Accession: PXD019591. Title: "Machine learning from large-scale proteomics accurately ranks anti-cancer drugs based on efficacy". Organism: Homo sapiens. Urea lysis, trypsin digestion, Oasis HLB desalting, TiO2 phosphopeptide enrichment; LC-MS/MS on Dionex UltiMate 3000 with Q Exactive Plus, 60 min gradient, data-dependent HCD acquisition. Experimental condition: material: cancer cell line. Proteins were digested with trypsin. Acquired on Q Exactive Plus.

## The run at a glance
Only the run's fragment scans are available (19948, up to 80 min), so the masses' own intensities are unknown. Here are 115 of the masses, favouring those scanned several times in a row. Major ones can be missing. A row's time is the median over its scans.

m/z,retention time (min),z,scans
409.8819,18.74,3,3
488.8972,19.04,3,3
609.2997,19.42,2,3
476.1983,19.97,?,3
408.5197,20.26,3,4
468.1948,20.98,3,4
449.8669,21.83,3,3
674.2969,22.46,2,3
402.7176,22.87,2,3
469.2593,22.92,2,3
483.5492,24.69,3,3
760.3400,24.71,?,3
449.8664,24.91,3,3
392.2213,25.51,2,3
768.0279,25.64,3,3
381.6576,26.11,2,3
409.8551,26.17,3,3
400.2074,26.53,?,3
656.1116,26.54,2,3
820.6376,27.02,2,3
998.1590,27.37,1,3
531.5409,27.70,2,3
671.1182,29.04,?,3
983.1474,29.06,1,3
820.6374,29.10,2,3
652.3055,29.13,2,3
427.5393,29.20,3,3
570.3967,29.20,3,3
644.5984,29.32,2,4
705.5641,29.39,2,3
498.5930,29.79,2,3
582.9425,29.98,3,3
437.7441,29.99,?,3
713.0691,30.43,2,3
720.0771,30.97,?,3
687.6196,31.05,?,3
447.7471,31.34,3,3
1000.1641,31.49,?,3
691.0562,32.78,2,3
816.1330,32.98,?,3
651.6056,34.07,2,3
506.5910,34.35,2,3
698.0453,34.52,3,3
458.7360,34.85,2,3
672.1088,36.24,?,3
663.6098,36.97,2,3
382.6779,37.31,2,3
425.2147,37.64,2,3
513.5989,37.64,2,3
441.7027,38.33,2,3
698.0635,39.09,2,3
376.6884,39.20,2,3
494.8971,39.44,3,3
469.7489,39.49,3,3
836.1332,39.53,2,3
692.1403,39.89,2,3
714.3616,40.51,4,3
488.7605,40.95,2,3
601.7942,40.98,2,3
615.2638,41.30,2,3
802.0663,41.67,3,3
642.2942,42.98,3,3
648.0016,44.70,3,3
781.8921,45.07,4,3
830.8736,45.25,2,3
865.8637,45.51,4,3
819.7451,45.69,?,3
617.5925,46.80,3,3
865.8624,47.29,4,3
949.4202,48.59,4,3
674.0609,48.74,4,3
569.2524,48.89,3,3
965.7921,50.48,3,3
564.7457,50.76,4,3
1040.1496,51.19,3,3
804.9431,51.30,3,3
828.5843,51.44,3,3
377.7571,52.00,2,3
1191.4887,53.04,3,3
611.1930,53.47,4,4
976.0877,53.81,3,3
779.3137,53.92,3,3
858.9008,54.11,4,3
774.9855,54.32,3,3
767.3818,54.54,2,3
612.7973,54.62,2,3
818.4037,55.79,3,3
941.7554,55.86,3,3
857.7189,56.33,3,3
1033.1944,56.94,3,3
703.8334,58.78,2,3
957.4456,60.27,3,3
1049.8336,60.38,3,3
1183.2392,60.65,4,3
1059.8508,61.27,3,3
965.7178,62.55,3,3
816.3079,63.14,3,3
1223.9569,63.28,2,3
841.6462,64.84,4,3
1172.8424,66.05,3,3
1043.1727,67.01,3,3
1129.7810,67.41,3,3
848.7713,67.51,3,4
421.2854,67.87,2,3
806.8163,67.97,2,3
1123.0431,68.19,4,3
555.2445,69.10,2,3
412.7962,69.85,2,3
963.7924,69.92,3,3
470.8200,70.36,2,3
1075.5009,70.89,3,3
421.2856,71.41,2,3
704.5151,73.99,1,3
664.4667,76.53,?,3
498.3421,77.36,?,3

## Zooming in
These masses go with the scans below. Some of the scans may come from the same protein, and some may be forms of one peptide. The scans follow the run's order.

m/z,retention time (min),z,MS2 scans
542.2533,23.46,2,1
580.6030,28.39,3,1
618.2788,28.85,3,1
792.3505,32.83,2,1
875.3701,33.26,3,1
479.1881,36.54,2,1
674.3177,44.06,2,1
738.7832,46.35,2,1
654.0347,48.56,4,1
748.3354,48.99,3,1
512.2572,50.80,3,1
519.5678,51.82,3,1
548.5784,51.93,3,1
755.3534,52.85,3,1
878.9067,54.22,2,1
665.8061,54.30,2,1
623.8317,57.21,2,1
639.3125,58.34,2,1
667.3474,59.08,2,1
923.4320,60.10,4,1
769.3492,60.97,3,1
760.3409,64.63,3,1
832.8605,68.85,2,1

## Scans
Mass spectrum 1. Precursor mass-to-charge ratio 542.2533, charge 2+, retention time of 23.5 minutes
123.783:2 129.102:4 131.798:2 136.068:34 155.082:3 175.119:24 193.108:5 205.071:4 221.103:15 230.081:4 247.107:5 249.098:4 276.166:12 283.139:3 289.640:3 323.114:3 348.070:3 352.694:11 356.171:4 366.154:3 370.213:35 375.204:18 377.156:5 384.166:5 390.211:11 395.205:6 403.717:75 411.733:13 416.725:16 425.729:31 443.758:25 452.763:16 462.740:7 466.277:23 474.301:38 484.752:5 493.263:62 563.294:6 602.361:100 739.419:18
Rank 1: YT[Phospho]HQVVTR [firm, 98%]
Matched peaks:
ion	m/z
y1	175.12
b2-98	247.11
y2	276.17
y6^2	370.21
b3-98	384.17
y7-98^2	411.73
y4	474.30
prec-98^2	493.26
y5	602.36
y6	739.42

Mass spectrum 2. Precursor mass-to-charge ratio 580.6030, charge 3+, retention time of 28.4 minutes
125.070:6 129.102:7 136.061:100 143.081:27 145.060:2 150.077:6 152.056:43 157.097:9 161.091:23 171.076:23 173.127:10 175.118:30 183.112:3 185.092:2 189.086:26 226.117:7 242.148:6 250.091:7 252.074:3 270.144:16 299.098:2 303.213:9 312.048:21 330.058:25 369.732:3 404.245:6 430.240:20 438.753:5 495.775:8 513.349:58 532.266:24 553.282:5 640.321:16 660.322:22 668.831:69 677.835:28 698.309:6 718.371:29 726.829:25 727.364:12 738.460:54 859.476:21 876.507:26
Rank 1: STVGSSDNSS[Phospho]PQPLKR [good, 95%]
Matched peaks:
ion	m/z
a2	161.09
b2-18	171.08
y1	175.12
b2	189.09
b3-18	270.14
y2	303.21
y6^2	369.73
y7-98^2	404.25
y4	513.35
y13-98^2	677.84
y12^2	698.31
y13^2	726.83
y6	738.46

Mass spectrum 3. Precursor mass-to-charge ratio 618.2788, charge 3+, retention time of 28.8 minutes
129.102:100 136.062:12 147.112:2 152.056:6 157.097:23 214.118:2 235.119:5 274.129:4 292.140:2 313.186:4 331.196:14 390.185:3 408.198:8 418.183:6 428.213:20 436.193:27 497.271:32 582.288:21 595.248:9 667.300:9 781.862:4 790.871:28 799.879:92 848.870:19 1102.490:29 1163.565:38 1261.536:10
Rank 1: GVGSGPHPPDTQQPS[Phospho]PSK [good, 90%]
Matched peaks:
ion	m/z
a2	129.10
y1	147.11
b2	157.10
b3	214.12
internal PH	235.12
internal GPH	292.14
y3-18	313.19
y3	331.20
y5-98	497.27
y11-98^2	582.29
y5	595.25
internal PPDTQQ	667.30
y16-98^2	799.88
y16^2	848.87
y11-98	1163.57
y11	1261.54

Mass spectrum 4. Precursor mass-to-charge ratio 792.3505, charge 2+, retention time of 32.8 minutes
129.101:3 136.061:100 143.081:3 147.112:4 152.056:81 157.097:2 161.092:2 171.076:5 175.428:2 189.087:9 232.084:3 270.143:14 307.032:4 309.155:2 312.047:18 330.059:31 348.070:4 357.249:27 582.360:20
Compared with scan 2, the neutral mass is about 156.10 Da lighter. The peaks in common include scan 2's b2. Shifted by that mass: that scan's y2 to 147.11 (y1 here), y4 to 357.25 (y3 here), y6 to 582.36 (y5 here).
Rank 1: STVGSSDNSS[Phospho]PQPLK [tentative, 50%]; alternatively STVGSS[Phospho]DNSSPQPLK [speculative, 15%]; alternatively STVGSSDNS[Phospho]SPQPLK [speculative, 10%]; alternatively STVGS[Phospho]SDNSSPQPLK [speculative, 10%]
Positional isomers that this scan does not fully resolve.
Matched peaks for the leading candidate:
ion	m/z
y1-18	129.10
y1	147.11
a2	161.09
b2-18	171.08
b2	189.09
b3-18	270.14
y3	357.25
y5	582.36

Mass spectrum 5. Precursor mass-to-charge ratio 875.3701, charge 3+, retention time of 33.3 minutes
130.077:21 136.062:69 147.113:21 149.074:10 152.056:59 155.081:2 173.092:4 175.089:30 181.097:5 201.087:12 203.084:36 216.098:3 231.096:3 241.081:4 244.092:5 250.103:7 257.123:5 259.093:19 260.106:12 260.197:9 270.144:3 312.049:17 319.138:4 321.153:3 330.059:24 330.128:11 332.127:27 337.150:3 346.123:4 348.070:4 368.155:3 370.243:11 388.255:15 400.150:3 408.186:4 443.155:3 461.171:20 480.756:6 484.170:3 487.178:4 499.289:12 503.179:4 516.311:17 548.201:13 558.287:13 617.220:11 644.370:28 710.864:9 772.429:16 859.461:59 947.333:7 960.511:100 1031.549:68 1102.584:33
Rank 1: MAEESSSSSSSSS[Phospho]PTAATSQQQQLK [tentative, 55%]; alternatively MAEESSSSSSSS[Phospho]SPTAATSQQQQLK [speculative, 15%]; alternatively MAEESSSS[Phospho]SSSSSPTAATSQQQQLK [speculative, 5%]; alternatively MAEESSSSSSS[Phospho]SSPTAATSQQQQLK [speculative, 5%]
Positional isomers that this scan does not fully resolve.
Matched peaks for the leading candidate:
ion	m/z
y1	147.11
internal TA-18	155.08
internal TA	173.09
a2	175.09
internal AE	201.09
b2	203.08
internal SQ	216.10
internal EE-28	231.10
internal EE-18	241.08
internal QQ	257.12
internal EE	259.09
y2	260.20
internal PTA	270.14
internal AEE	330.13
b3	332.13
internal EES	346.12
y3-18	370.24
y3	388.26
b4-18	443.16
b4	461.17
y8^2	480.76
y4-17	499.29
y4	516.31
b5	548.20
b6-18	617.22
y5	644.37
y6	772.43
y7	859.46
y8	960.51
y9	1031.55
y10	1102.58

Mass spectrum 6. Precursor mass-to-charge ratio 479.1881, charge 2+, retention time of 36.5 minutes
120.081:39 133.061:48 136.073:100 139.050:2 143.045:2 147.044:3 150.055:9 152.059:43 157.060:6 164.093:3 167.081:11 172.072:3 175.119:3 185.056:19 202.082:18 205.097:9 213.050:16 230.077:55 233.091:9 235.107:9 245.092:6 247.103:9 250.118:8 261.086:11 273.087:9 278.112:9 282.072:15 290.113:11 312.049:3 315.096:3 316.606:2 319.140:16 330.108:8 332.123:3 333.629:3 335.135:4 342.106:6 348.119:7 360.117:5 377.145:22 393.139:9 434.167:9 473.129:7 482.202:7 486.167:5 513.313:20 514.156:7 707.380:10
Rank 1: none found

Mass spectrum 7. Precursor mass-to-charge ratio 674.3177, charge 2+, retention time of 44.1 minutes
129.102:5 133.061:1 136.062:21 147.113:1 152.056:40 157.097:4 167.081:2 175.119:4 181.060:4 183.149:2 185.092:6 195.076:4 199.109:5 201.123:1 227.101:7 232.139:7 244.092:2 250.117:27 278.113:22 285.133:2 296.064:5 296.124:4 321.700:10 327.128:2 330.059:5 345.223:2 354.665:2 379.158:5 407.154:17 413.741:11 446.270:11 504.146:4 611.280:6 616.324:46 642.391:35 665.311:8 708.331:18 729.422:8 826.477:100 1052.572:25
Rank 1: QS[Phospho]PEPSPVTLGR [firm, 99%]
Matched peaks:
ion	m/z
internal PS-28	157.10
internal PS-18	167.08
y1	175.12
internal PS	185.09
internal PE-28	199.11
internal VT	201.12
internal PE	227.10
y2	232.14
b2	296.06
y6^2	321.70
y3	345.22
y8^2	413.74
y4	446.27
b4-18	504.15
y6	642.39
prec-18^2	665.31
y7	729.42
y8	826.48
y10	1052.57

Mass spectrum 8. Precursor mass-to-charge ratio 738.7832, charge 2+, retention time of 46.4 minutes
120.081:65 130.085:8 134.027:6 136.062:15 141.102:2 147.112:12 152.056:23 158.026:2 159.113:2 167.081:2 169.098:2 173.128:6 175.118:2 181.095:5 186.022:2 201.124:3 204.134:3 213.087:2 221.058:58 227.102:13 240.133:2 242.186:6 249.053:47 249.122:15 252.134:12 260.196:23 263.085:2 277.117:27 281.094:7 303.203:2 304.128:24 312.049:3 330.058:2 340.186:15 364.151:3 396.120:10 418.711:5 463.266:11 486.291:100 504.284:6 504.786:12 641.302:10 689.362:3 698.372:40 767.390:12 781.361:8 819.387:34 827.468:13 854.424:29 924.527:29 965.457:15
Rank 1: unidentified

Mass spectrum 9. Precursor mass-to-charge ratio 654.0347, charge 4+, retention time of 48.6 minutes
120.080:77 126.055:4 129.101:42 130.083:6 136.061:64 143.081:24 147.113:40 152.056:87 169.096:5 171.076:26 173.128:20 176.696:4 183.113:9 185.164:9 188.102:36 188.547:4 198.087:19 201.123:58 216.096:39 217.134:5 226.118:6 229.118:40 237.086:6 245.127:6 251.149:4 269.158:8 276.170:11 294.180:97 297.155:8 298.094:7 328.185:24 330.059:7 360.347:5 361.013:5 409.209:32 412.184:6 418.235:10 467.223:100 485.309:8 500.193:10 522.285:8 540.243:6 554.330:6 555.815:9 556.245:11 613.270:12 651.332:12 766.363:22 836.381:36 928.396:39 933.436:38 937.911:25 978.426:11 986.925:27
Rank 1: NTVDLVTTC[Carbamidomethyl]HIHS[Phospho]SSDDEIDFK [speculative, 25%]; alternatively NTVDLVTTC[Carbamidomethyl]HIHSSS[Phospho]DDEIDFK [speculative, 25%]; alternatively NTVDLVTTC[Carbamidomethyl]HIHSS[Phospho]SDDEIDFK [speculative, 20%]; alternatively NTVDLVT[Phospho]TC[Carbamidomethyl]HIHSSSDDEIDFK [speculative, 10%]
Positional isomers that this scan does not fully resolve.
Matched peaks for the leading candidate:
ion	m/z
F immonium	120.08
y1-18	129.10
y1	147.11
a2	188.10
b2-18	198.09
b2	216.10
y2-18	276.17
y2	294.18
b3-18	297.16
internal VDL	328.19
y3	409.21
b4-18	412.18
internal TTC[Carbamidomethyl]H	500.19
y4	522.29
y5	651.33
y6	766.36
y17-98^2	986.93

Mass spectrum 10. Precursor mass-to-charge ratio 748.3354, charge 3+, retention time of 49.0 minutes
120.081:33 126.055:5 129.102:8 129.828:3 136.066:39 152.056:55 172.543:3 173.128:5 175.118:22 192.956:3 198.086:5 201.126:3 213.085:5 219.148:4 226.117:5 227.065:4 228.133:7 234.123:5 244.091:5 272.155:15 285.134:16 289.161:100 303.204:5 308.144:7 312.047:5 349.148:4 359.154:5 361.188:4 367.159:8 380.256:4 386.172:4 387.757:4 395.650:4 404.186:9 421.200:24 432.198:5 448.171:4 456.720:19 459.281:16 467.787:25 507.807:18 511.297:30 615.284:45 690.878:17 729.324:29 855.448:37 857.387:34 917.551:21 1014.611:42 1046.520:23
Rank 1: QDSSTGSYSINFVQNPNN[Deamidated]NR [good, 85%]
Matched peaks:
ion	m/z
F immonium	120.08
y1	175.12
b2-17	227.07
b2	244.09
y2	289.16
y5^2	308.14
internal NFV	361.19
y3	404.19
y5	615.28
y6	729.32
y7	857.39

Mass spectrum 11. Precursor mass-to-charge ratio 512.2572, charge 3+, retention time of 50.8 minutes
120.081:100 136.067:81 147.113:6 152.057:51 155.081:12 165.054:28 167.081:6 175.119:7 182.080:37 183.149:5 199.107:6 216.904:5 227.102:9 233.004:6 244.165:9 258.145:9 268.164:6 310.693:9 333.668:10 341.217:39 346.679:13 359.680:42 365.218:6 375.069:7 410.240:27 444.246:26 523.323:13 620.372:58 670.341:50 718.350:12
Rank 1: KESVPEFPLS[Phospho]PPK [firm, 99%]
Matched peaks:
ion	m/z
F immonium	120.08
y1	147.11
internal PE-28	199.11
internal PE	227.10
y2	244.17
b2	258.15
y6-98^2	310.69
y3	341.22
y6^2	359.68
y4-98	410.24
b4	444.25
y5-98	523.32
y6-98	620.37
b6	670.34
y6	718.35

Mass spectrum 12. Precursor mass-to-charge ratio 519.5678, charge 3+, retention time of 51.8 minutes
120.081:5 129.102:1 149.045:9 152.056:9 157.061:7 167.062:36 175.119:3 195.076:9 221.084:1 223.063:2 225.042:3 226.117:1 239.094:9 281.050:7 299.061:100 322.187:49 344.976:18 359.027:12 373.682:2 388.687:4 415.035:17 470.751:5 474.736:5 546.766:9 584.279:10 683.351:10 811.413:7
Rank 1: SS[Phospho]PLGSHQVFDFR [fair, 70%]; alternatively S[Phospho]SPLGSHQVFDFR [speculative, 25%]
Positional isomers that this scan does not fully resolve.
Matched peaks for the leading candidate:
ion	m/z
F immonium	120.08
b2-98	157.06
y1	175.12
y2	322.19
b8-98^2	388.69
y7^2	474.74
y9^2	546.77
y4	584.28
y5	683.35
y6	811.41

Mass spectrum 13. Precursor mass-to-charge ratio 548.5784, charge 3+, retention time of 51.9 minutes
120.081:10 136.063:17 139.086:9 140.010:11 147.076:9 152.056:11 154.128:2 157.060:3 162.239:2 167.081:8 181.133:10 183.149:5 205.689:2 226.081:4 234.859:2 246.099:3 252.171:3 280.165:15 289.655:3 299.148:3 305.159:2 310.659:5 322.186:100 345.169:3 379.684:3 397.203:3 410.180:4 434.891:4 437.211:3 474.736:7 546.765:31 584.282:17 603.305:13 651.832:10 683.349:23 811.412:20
Rank 1: SS[Phospho]SPLGSHQVFDFR [tentative, 40%]; alternatively SSS[Phospho]PLGSHQVFDFR [speculative, 35%]; alternatively S[Phospho]SSPLGSHQVFDFR [speculative, 25%]
Positional isomers that this scan does not fully resolve.
Matched peaks for the leading candidate:
ion	m/z
F immonium	120.08
b2-98	157.06
y2-17	305.16
y2	322.19
y6-18^2	397.20
internal GSHQ	410.18
y11^3	434.89
y3	437.21
y7^2	474.74
y9^2	546.77
y4	584.28
y10^2	603.31
y11^2	651.83
y5	683.35
y6	811.41

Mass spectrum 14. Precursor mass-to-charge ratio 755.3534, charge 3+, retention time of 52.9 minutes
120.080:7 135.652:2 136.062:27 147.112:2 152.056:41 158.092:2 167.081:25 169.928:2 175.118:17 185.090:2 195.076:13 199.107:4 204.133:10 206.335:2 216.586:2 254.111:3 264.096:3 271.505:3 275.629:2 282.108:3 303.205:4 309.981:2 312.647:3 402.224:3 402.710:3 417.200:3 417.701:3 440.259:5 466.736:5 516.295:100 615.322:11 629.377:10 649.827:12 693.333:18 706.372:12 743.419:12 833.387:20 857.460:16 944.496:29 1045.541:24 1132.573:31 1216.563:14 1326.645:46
Rank 1: no peptide assigned

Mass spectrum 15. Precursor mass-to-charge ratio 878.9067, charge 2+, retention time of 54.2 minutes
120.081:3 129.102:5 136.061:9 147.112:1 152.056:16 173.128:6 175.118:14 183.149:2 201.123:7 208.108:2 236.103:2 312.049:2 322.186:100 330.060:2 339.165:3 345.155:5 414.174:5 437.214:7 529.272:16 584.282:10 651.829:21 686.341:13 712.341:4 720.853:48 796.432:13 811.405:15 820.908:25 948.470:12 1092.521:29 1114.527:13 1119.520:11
Rank 1: ISSS[Phospho]PLGSHQVFDFR [good, 95%]
Matched peaks:
ion	m/z
F immonium	120.08
a2	173.13
y1	175.12
b2	201.12
y2	322.19
y3	437.21
y4	584.28
y11^2	651.83
y12-98^2	686.34
y6	811.41
y7	948.47
y9	1092.52

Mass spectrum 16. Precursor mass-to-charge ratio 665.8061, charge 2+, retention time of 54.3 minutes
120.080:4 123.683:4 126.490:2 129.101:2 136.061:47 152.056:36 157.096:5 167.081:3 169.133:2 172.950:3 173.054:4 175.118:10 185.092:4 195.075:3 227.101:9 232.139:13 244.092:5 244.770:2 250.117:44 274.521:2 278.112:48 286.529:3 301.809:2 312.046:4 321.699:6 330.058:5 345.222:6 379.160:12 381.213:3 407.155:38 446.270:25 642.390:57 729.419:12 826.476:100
Relative to scan 7, the neutral mass is about 17.02 Da lighter. The peaks in common include that scan's y1, y2, y3, y4, y6, y6^2, y7 and y8.
Rank 1: [Gln->pyro-Glu]-QS[Phospho]PEPSPVTLGR [firm, 99%]
Matched peaks:
ion	m/z
internal PS-28	157.10
internal PS-18	167.08
y1	175.12
internal PS	185.09
internal PE	227.10
y2	232.14
b3-98	278.11
y6^2	321.70
y3	345.22
internal PSPV	381.21
b4-98	407.16
y4	446.27
y6	642.39
y7	729.42
y8	826.48

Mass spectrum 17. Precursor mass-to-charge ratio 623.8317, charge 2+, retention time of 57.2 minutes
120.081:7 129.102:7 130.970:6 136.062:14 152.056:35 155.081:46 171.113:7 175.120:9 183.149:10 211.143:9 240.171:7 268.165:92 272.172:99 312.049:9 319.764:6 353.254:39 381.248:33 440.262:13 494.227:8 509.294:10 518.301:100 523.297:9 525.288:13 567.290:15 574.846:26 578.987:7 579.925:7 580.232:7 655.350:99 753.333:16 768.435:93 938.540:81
Rank 1: LPGLLSQVS[Phospho]PR [firm, 98%]
Matched peaks:
ion	m/z
internal PG	155.08
internal GL	171.11
y1	175.12
a2	183.15
b2	211.14
a3	240.17
b3	268.17
y2	272.17
a4	353.25
b4	381.25
y4-98	440.26
y10-98^2	518.30
y10^2	567.29
prec-98^2	574.85
y6-98	655.35
y6	753.33
y7-98	768.44
y9-98	938.54

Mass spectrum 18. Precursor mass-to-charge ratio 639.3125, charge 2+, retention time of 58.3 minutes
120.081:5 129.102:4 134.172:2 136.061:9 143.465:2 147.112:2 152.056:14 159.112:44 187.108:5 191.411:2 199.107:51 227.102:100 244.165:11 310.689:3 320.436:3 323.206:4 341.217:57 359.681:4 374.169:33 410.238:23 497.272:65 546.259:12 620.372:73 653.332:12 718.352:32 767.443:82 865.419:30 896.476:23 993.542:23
Against scan 11, this peptide measures about 257.14 Da lighter. Shared peaks include scan 11's y1, y2, y3, y6 and y6^2. Moved by the same mass: scan 11's b4 to 187.11 (b2 here).
Rank 1: SVPEFPLS[Phospho]PPK [firm, 99%]
Matched peaks:
ion	m/z
F immonium	120.08
y1-18	129.10
y1	147.11
a2	159.11
b2	187.11
internal PE-28	199.11
internal PE	227.10
y2	244.17
y6-98^2	310.69
y3-18	323.21
y3	341.22
y6^2	359.68
internal PEF	374.17
y4-98	410.24
y9-98^2	497.27
y9^2	546.26
y6-98	620.37
y6	718.35
y7-98	767.44
y7	865.42
y8-98	896.48
y9-98	993.54

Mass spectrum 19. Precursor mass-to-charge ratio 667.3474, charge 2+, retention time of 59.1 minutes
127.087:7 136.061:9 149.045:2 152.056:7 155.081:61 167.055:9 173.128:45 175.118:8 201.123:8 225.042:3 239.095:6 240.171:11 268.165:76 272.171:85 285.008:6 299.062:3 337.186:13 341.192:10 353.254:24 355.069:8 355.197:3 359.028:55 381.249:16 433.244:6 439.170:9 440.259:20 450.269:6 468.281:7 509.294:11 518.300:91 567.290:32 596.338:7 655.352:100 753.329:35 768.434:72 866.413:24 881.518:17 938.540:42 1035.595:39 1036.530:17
Compared with scan 17, the neutral mass is about 87.03 Da heavier. Recurring here: scan 17's y1, y2, y6 and y10^2. Moved by the same mass: scan 17's b3 to 355.20 (b4 here), b4 to 468.28 (b5 here).
Rank 1: SLPGLLSQVS[Phospho]PR [firm, 99%]
Matched peaks:
ion	m/z
internal PG-28	127.09
internal PG	155.08
a2	173.13
y1	175.12
b2	201.12
internal LPG	268.17
y2	272.17
b4-18	337.19
y3-98	341.19
b4	355.20
internal LPGL	381.25
y3	439.17
y4-98	440.26
b5-18	450.27
b5	468.28
y10-98^2	518.30
y10^2	567.29
internal PGLLSQ	596.34
y6-98	655.35
y6	753.33
y7-98	768.43
y7	866.41
y8-98	881.52
y9-98	938.54
y10-98	1035.60

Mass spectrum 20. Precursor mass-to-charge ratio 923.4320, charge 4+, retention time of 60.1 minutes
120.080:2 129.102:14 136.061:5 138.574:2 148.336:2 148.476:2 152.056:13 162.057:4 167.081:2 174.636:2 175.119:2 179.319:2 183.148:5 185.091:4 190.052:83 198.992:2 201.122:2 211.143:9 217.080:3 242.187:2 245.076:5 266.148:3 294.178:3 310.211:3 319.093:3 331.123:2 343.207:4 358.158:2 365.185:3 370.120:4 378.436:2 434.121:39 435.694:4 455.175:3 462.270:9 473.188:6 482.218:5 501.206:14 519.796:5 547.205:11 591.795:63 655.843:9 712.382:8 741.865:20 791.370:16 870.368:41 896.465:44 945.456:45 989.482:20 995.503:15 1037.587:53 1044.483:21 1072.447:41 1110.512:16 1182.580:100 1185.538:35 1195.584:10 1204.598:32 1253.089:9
Rank 1: HNLFEDNMALPS[Phospho]ESVSSLTDLKPPTGSNQASPAR [speculative, 25%]; alternatively HNLFEDNMALPSES[Phospho]VSSLTDLKPPTGSNQASPAR [speculative, 25%]; alternatively HNLFEDNMALPSESVS[Phospho]SLTDLKPPTGSNQASPAR [speculative, 20%]; alternatively HNLFEDNMALPSESVSS[Phospho]LTDLKPPTGSNQASPAR [speculative, 15%]
Positional isomers that this scan does not fully resolve.
Matched peaks for the leading candidate:
ion	m/z
F immonium	120.08
internal SP-18	167.08
y1	175.12
internal LP-28	183.15
internal SP	185.09
internal SL	201.12
internal LP	211.14
internal ES	217.08
internal LK	242.19
internal ED	245.08
y3	343.21
b7^2	435.69
b8^2	501.21
y12^2	591.80
y13^2	655.84
y14^2	712.38
b7	870.37
b9	1072.45
y12	1182.58
b10	1185.54
y24-98^2	1204.60

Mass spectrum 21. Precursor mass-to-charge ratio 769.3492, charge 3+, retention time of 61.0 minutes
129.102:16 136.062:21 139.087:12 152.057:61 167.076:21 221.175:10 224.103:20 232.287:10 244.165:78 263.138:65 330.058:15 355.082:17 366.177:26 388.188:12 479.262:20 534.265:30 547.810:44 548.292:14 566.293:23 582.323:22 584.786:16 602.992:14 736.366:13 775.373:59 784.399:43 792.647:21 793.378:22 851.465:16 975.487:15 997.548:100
Rank 1: IDHLSSS[Phospho]APGS[Phospho]PPDLLESVPK [tentative, 50%]; alternatively IDHLSS[Phospho]SAPGS[Phospho]PPDLLESVPK [speculative, 30%]
Positional isomers that this scan does not fully resolve.
Matched peaks for the leading candidate:
ion	m/z
y1-18	129.10
y2	244.17
b3	366.18
b4	479.26
y10^2	547.81
b5-18	548.29
b5	566.29
y11-98^2	582.32
b8-98	793.38
y9	997.55

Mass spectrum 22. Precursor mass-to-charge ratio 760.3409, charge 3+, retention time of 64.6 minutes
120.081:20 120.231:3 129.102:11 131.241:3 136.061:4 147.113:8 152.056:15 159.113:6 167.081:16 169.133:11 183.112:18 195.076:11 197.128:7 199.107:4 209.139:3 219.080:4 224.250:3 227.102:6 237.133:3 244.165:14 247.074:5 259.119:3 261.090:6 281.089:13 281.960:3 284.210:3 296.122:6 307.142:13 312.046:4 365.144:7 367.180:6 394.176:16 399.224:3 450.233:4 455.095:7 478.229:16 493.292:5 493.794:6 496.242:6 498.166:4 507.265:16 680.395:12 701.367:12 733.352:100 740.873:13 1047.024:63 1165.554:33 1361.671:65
Rank 1: no confident match

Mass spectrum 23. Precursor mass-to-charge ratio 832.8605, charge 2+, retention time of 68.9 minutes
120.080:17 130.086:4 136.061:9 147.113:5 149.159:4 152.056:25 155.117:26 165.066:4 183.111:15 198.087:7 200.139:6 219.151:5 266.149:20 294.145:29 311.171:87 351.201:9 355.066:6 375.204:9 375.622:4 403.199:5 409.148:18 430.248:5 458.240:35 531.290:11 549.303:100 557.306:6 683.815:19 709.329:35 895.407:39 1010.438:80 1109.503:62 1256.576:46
Rank 1: S[Phospho]IQFVDWC[Carbamidomethyl]PTGFK [firm, 99%]
Matched peaks:
ion	m/z
F immonium	120.08
y1-17	130.09
y1	147.11
b2-98	183.11
b3-98	311.17
y3	351.20
internal QFV	375.20
internal PTGF	403.20
b3	409.15
b4-98	458.24
y5-18	531.29
y5	549.30
b5-98	557.31
y11-18^2	683.82
y6	709.33
y7	895.41
y8	1010.44
y9	1109.50
y10	1256.58

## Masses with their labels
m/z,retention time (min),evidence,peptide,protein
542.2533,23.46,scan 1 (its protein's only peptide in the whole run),YT[Phospho]HQVVTR,CDK7 (rests on one peptide)
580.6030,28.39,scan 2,STVGSSDNSS[Phospho]PQPLKR,DCDC2
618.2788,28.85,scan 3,GVGSGPHPPDTQQPS[Phospho]PSK,TNS3
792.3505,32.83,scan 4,STVGSSDNSS[Phospho]PQPLK (site uncertain),DCDC2
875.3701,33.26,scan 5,MAEESSSSSSSSS[Phospho]PTAATSQQQQLK (uncertain),"CUL4B, if the peptide is right"
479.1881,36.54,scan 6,unknown,-
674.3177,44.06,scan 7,QS[Phospho]PEPSPVTLGR,BAZ1A
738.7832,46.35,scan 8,unknown,-
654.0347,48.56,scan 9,NTVDLVTTC[Carbamidomethyl]HIHS[Phospho]SSDDEIDFK (only a guess),"PPP6R3, if the peptide is right"
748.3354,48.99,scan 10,QDSSTGSYSINFVQNPNN[Deamidated]NR,TTC1
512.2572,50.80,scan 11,KESVPEFPLS[Phospho]PPK,STMN1
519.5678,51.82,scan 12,SS[Phospho]PLGSHQVFDFR (site uncertain),TANC2
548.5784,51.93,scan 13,SS[Phospho]SPLGSHQVFDFR (site uncertain),TANC2
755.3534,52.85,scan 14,unknown,-
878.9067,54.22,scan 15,ISSS[Phospho]PLGSHQVFDFR,TANC2
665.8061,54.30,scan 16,[Gln->pyro-Glu]-QS[Phospho]PEPSPVTLGR,BAZ1A
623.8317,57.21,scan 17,LPGLLSQVS[Phospho]PR,ALS2
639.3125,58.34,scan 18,SVPEFPLS[Phospho]PPK,STMN1
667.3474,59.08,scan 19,SLPGLLSQVS[Phospho]PR,ALS2
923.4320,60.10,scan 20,HNLFEDNMALPS[Phospho]ESVSSLTDLKPPTGSNQASPAR (only a guess),"NIBAN1, if the peptide is right"
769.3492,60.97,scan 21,IDHLSSS[Phospho]APGS[Phospho]PPDLLESVPK (site uncertain),RC3H1
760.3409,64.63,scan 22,unknown,-
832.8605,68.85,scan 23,S[Phospho]IQFVDWC[Carbamidomethyl]PTGFK,TUBA1B (or a close relative)

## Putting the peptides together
- Scans 2 and 4: 2 peptides of Doublecortin domain-containing protein 2 (DCDC2, Q9UHG0). These scans cover residues 261-276 of its 476 residues.
- Scans 11 and 18: 2 peptides of Stathmin (STMN1, P16949). These scans cover residues 29-41 of its 149 residues.
- Scans 12, 13 and 15: 3 peptides of Protein TANC2 (TANC2, Q9HCD6). These scans cover residues 1455-1469 of its 1990 residues.
- Scans 17 and 19: 2 peptides of Alsin (ALS2, Q96Q42). These scans cover residues 483-494 of its 1657 residues.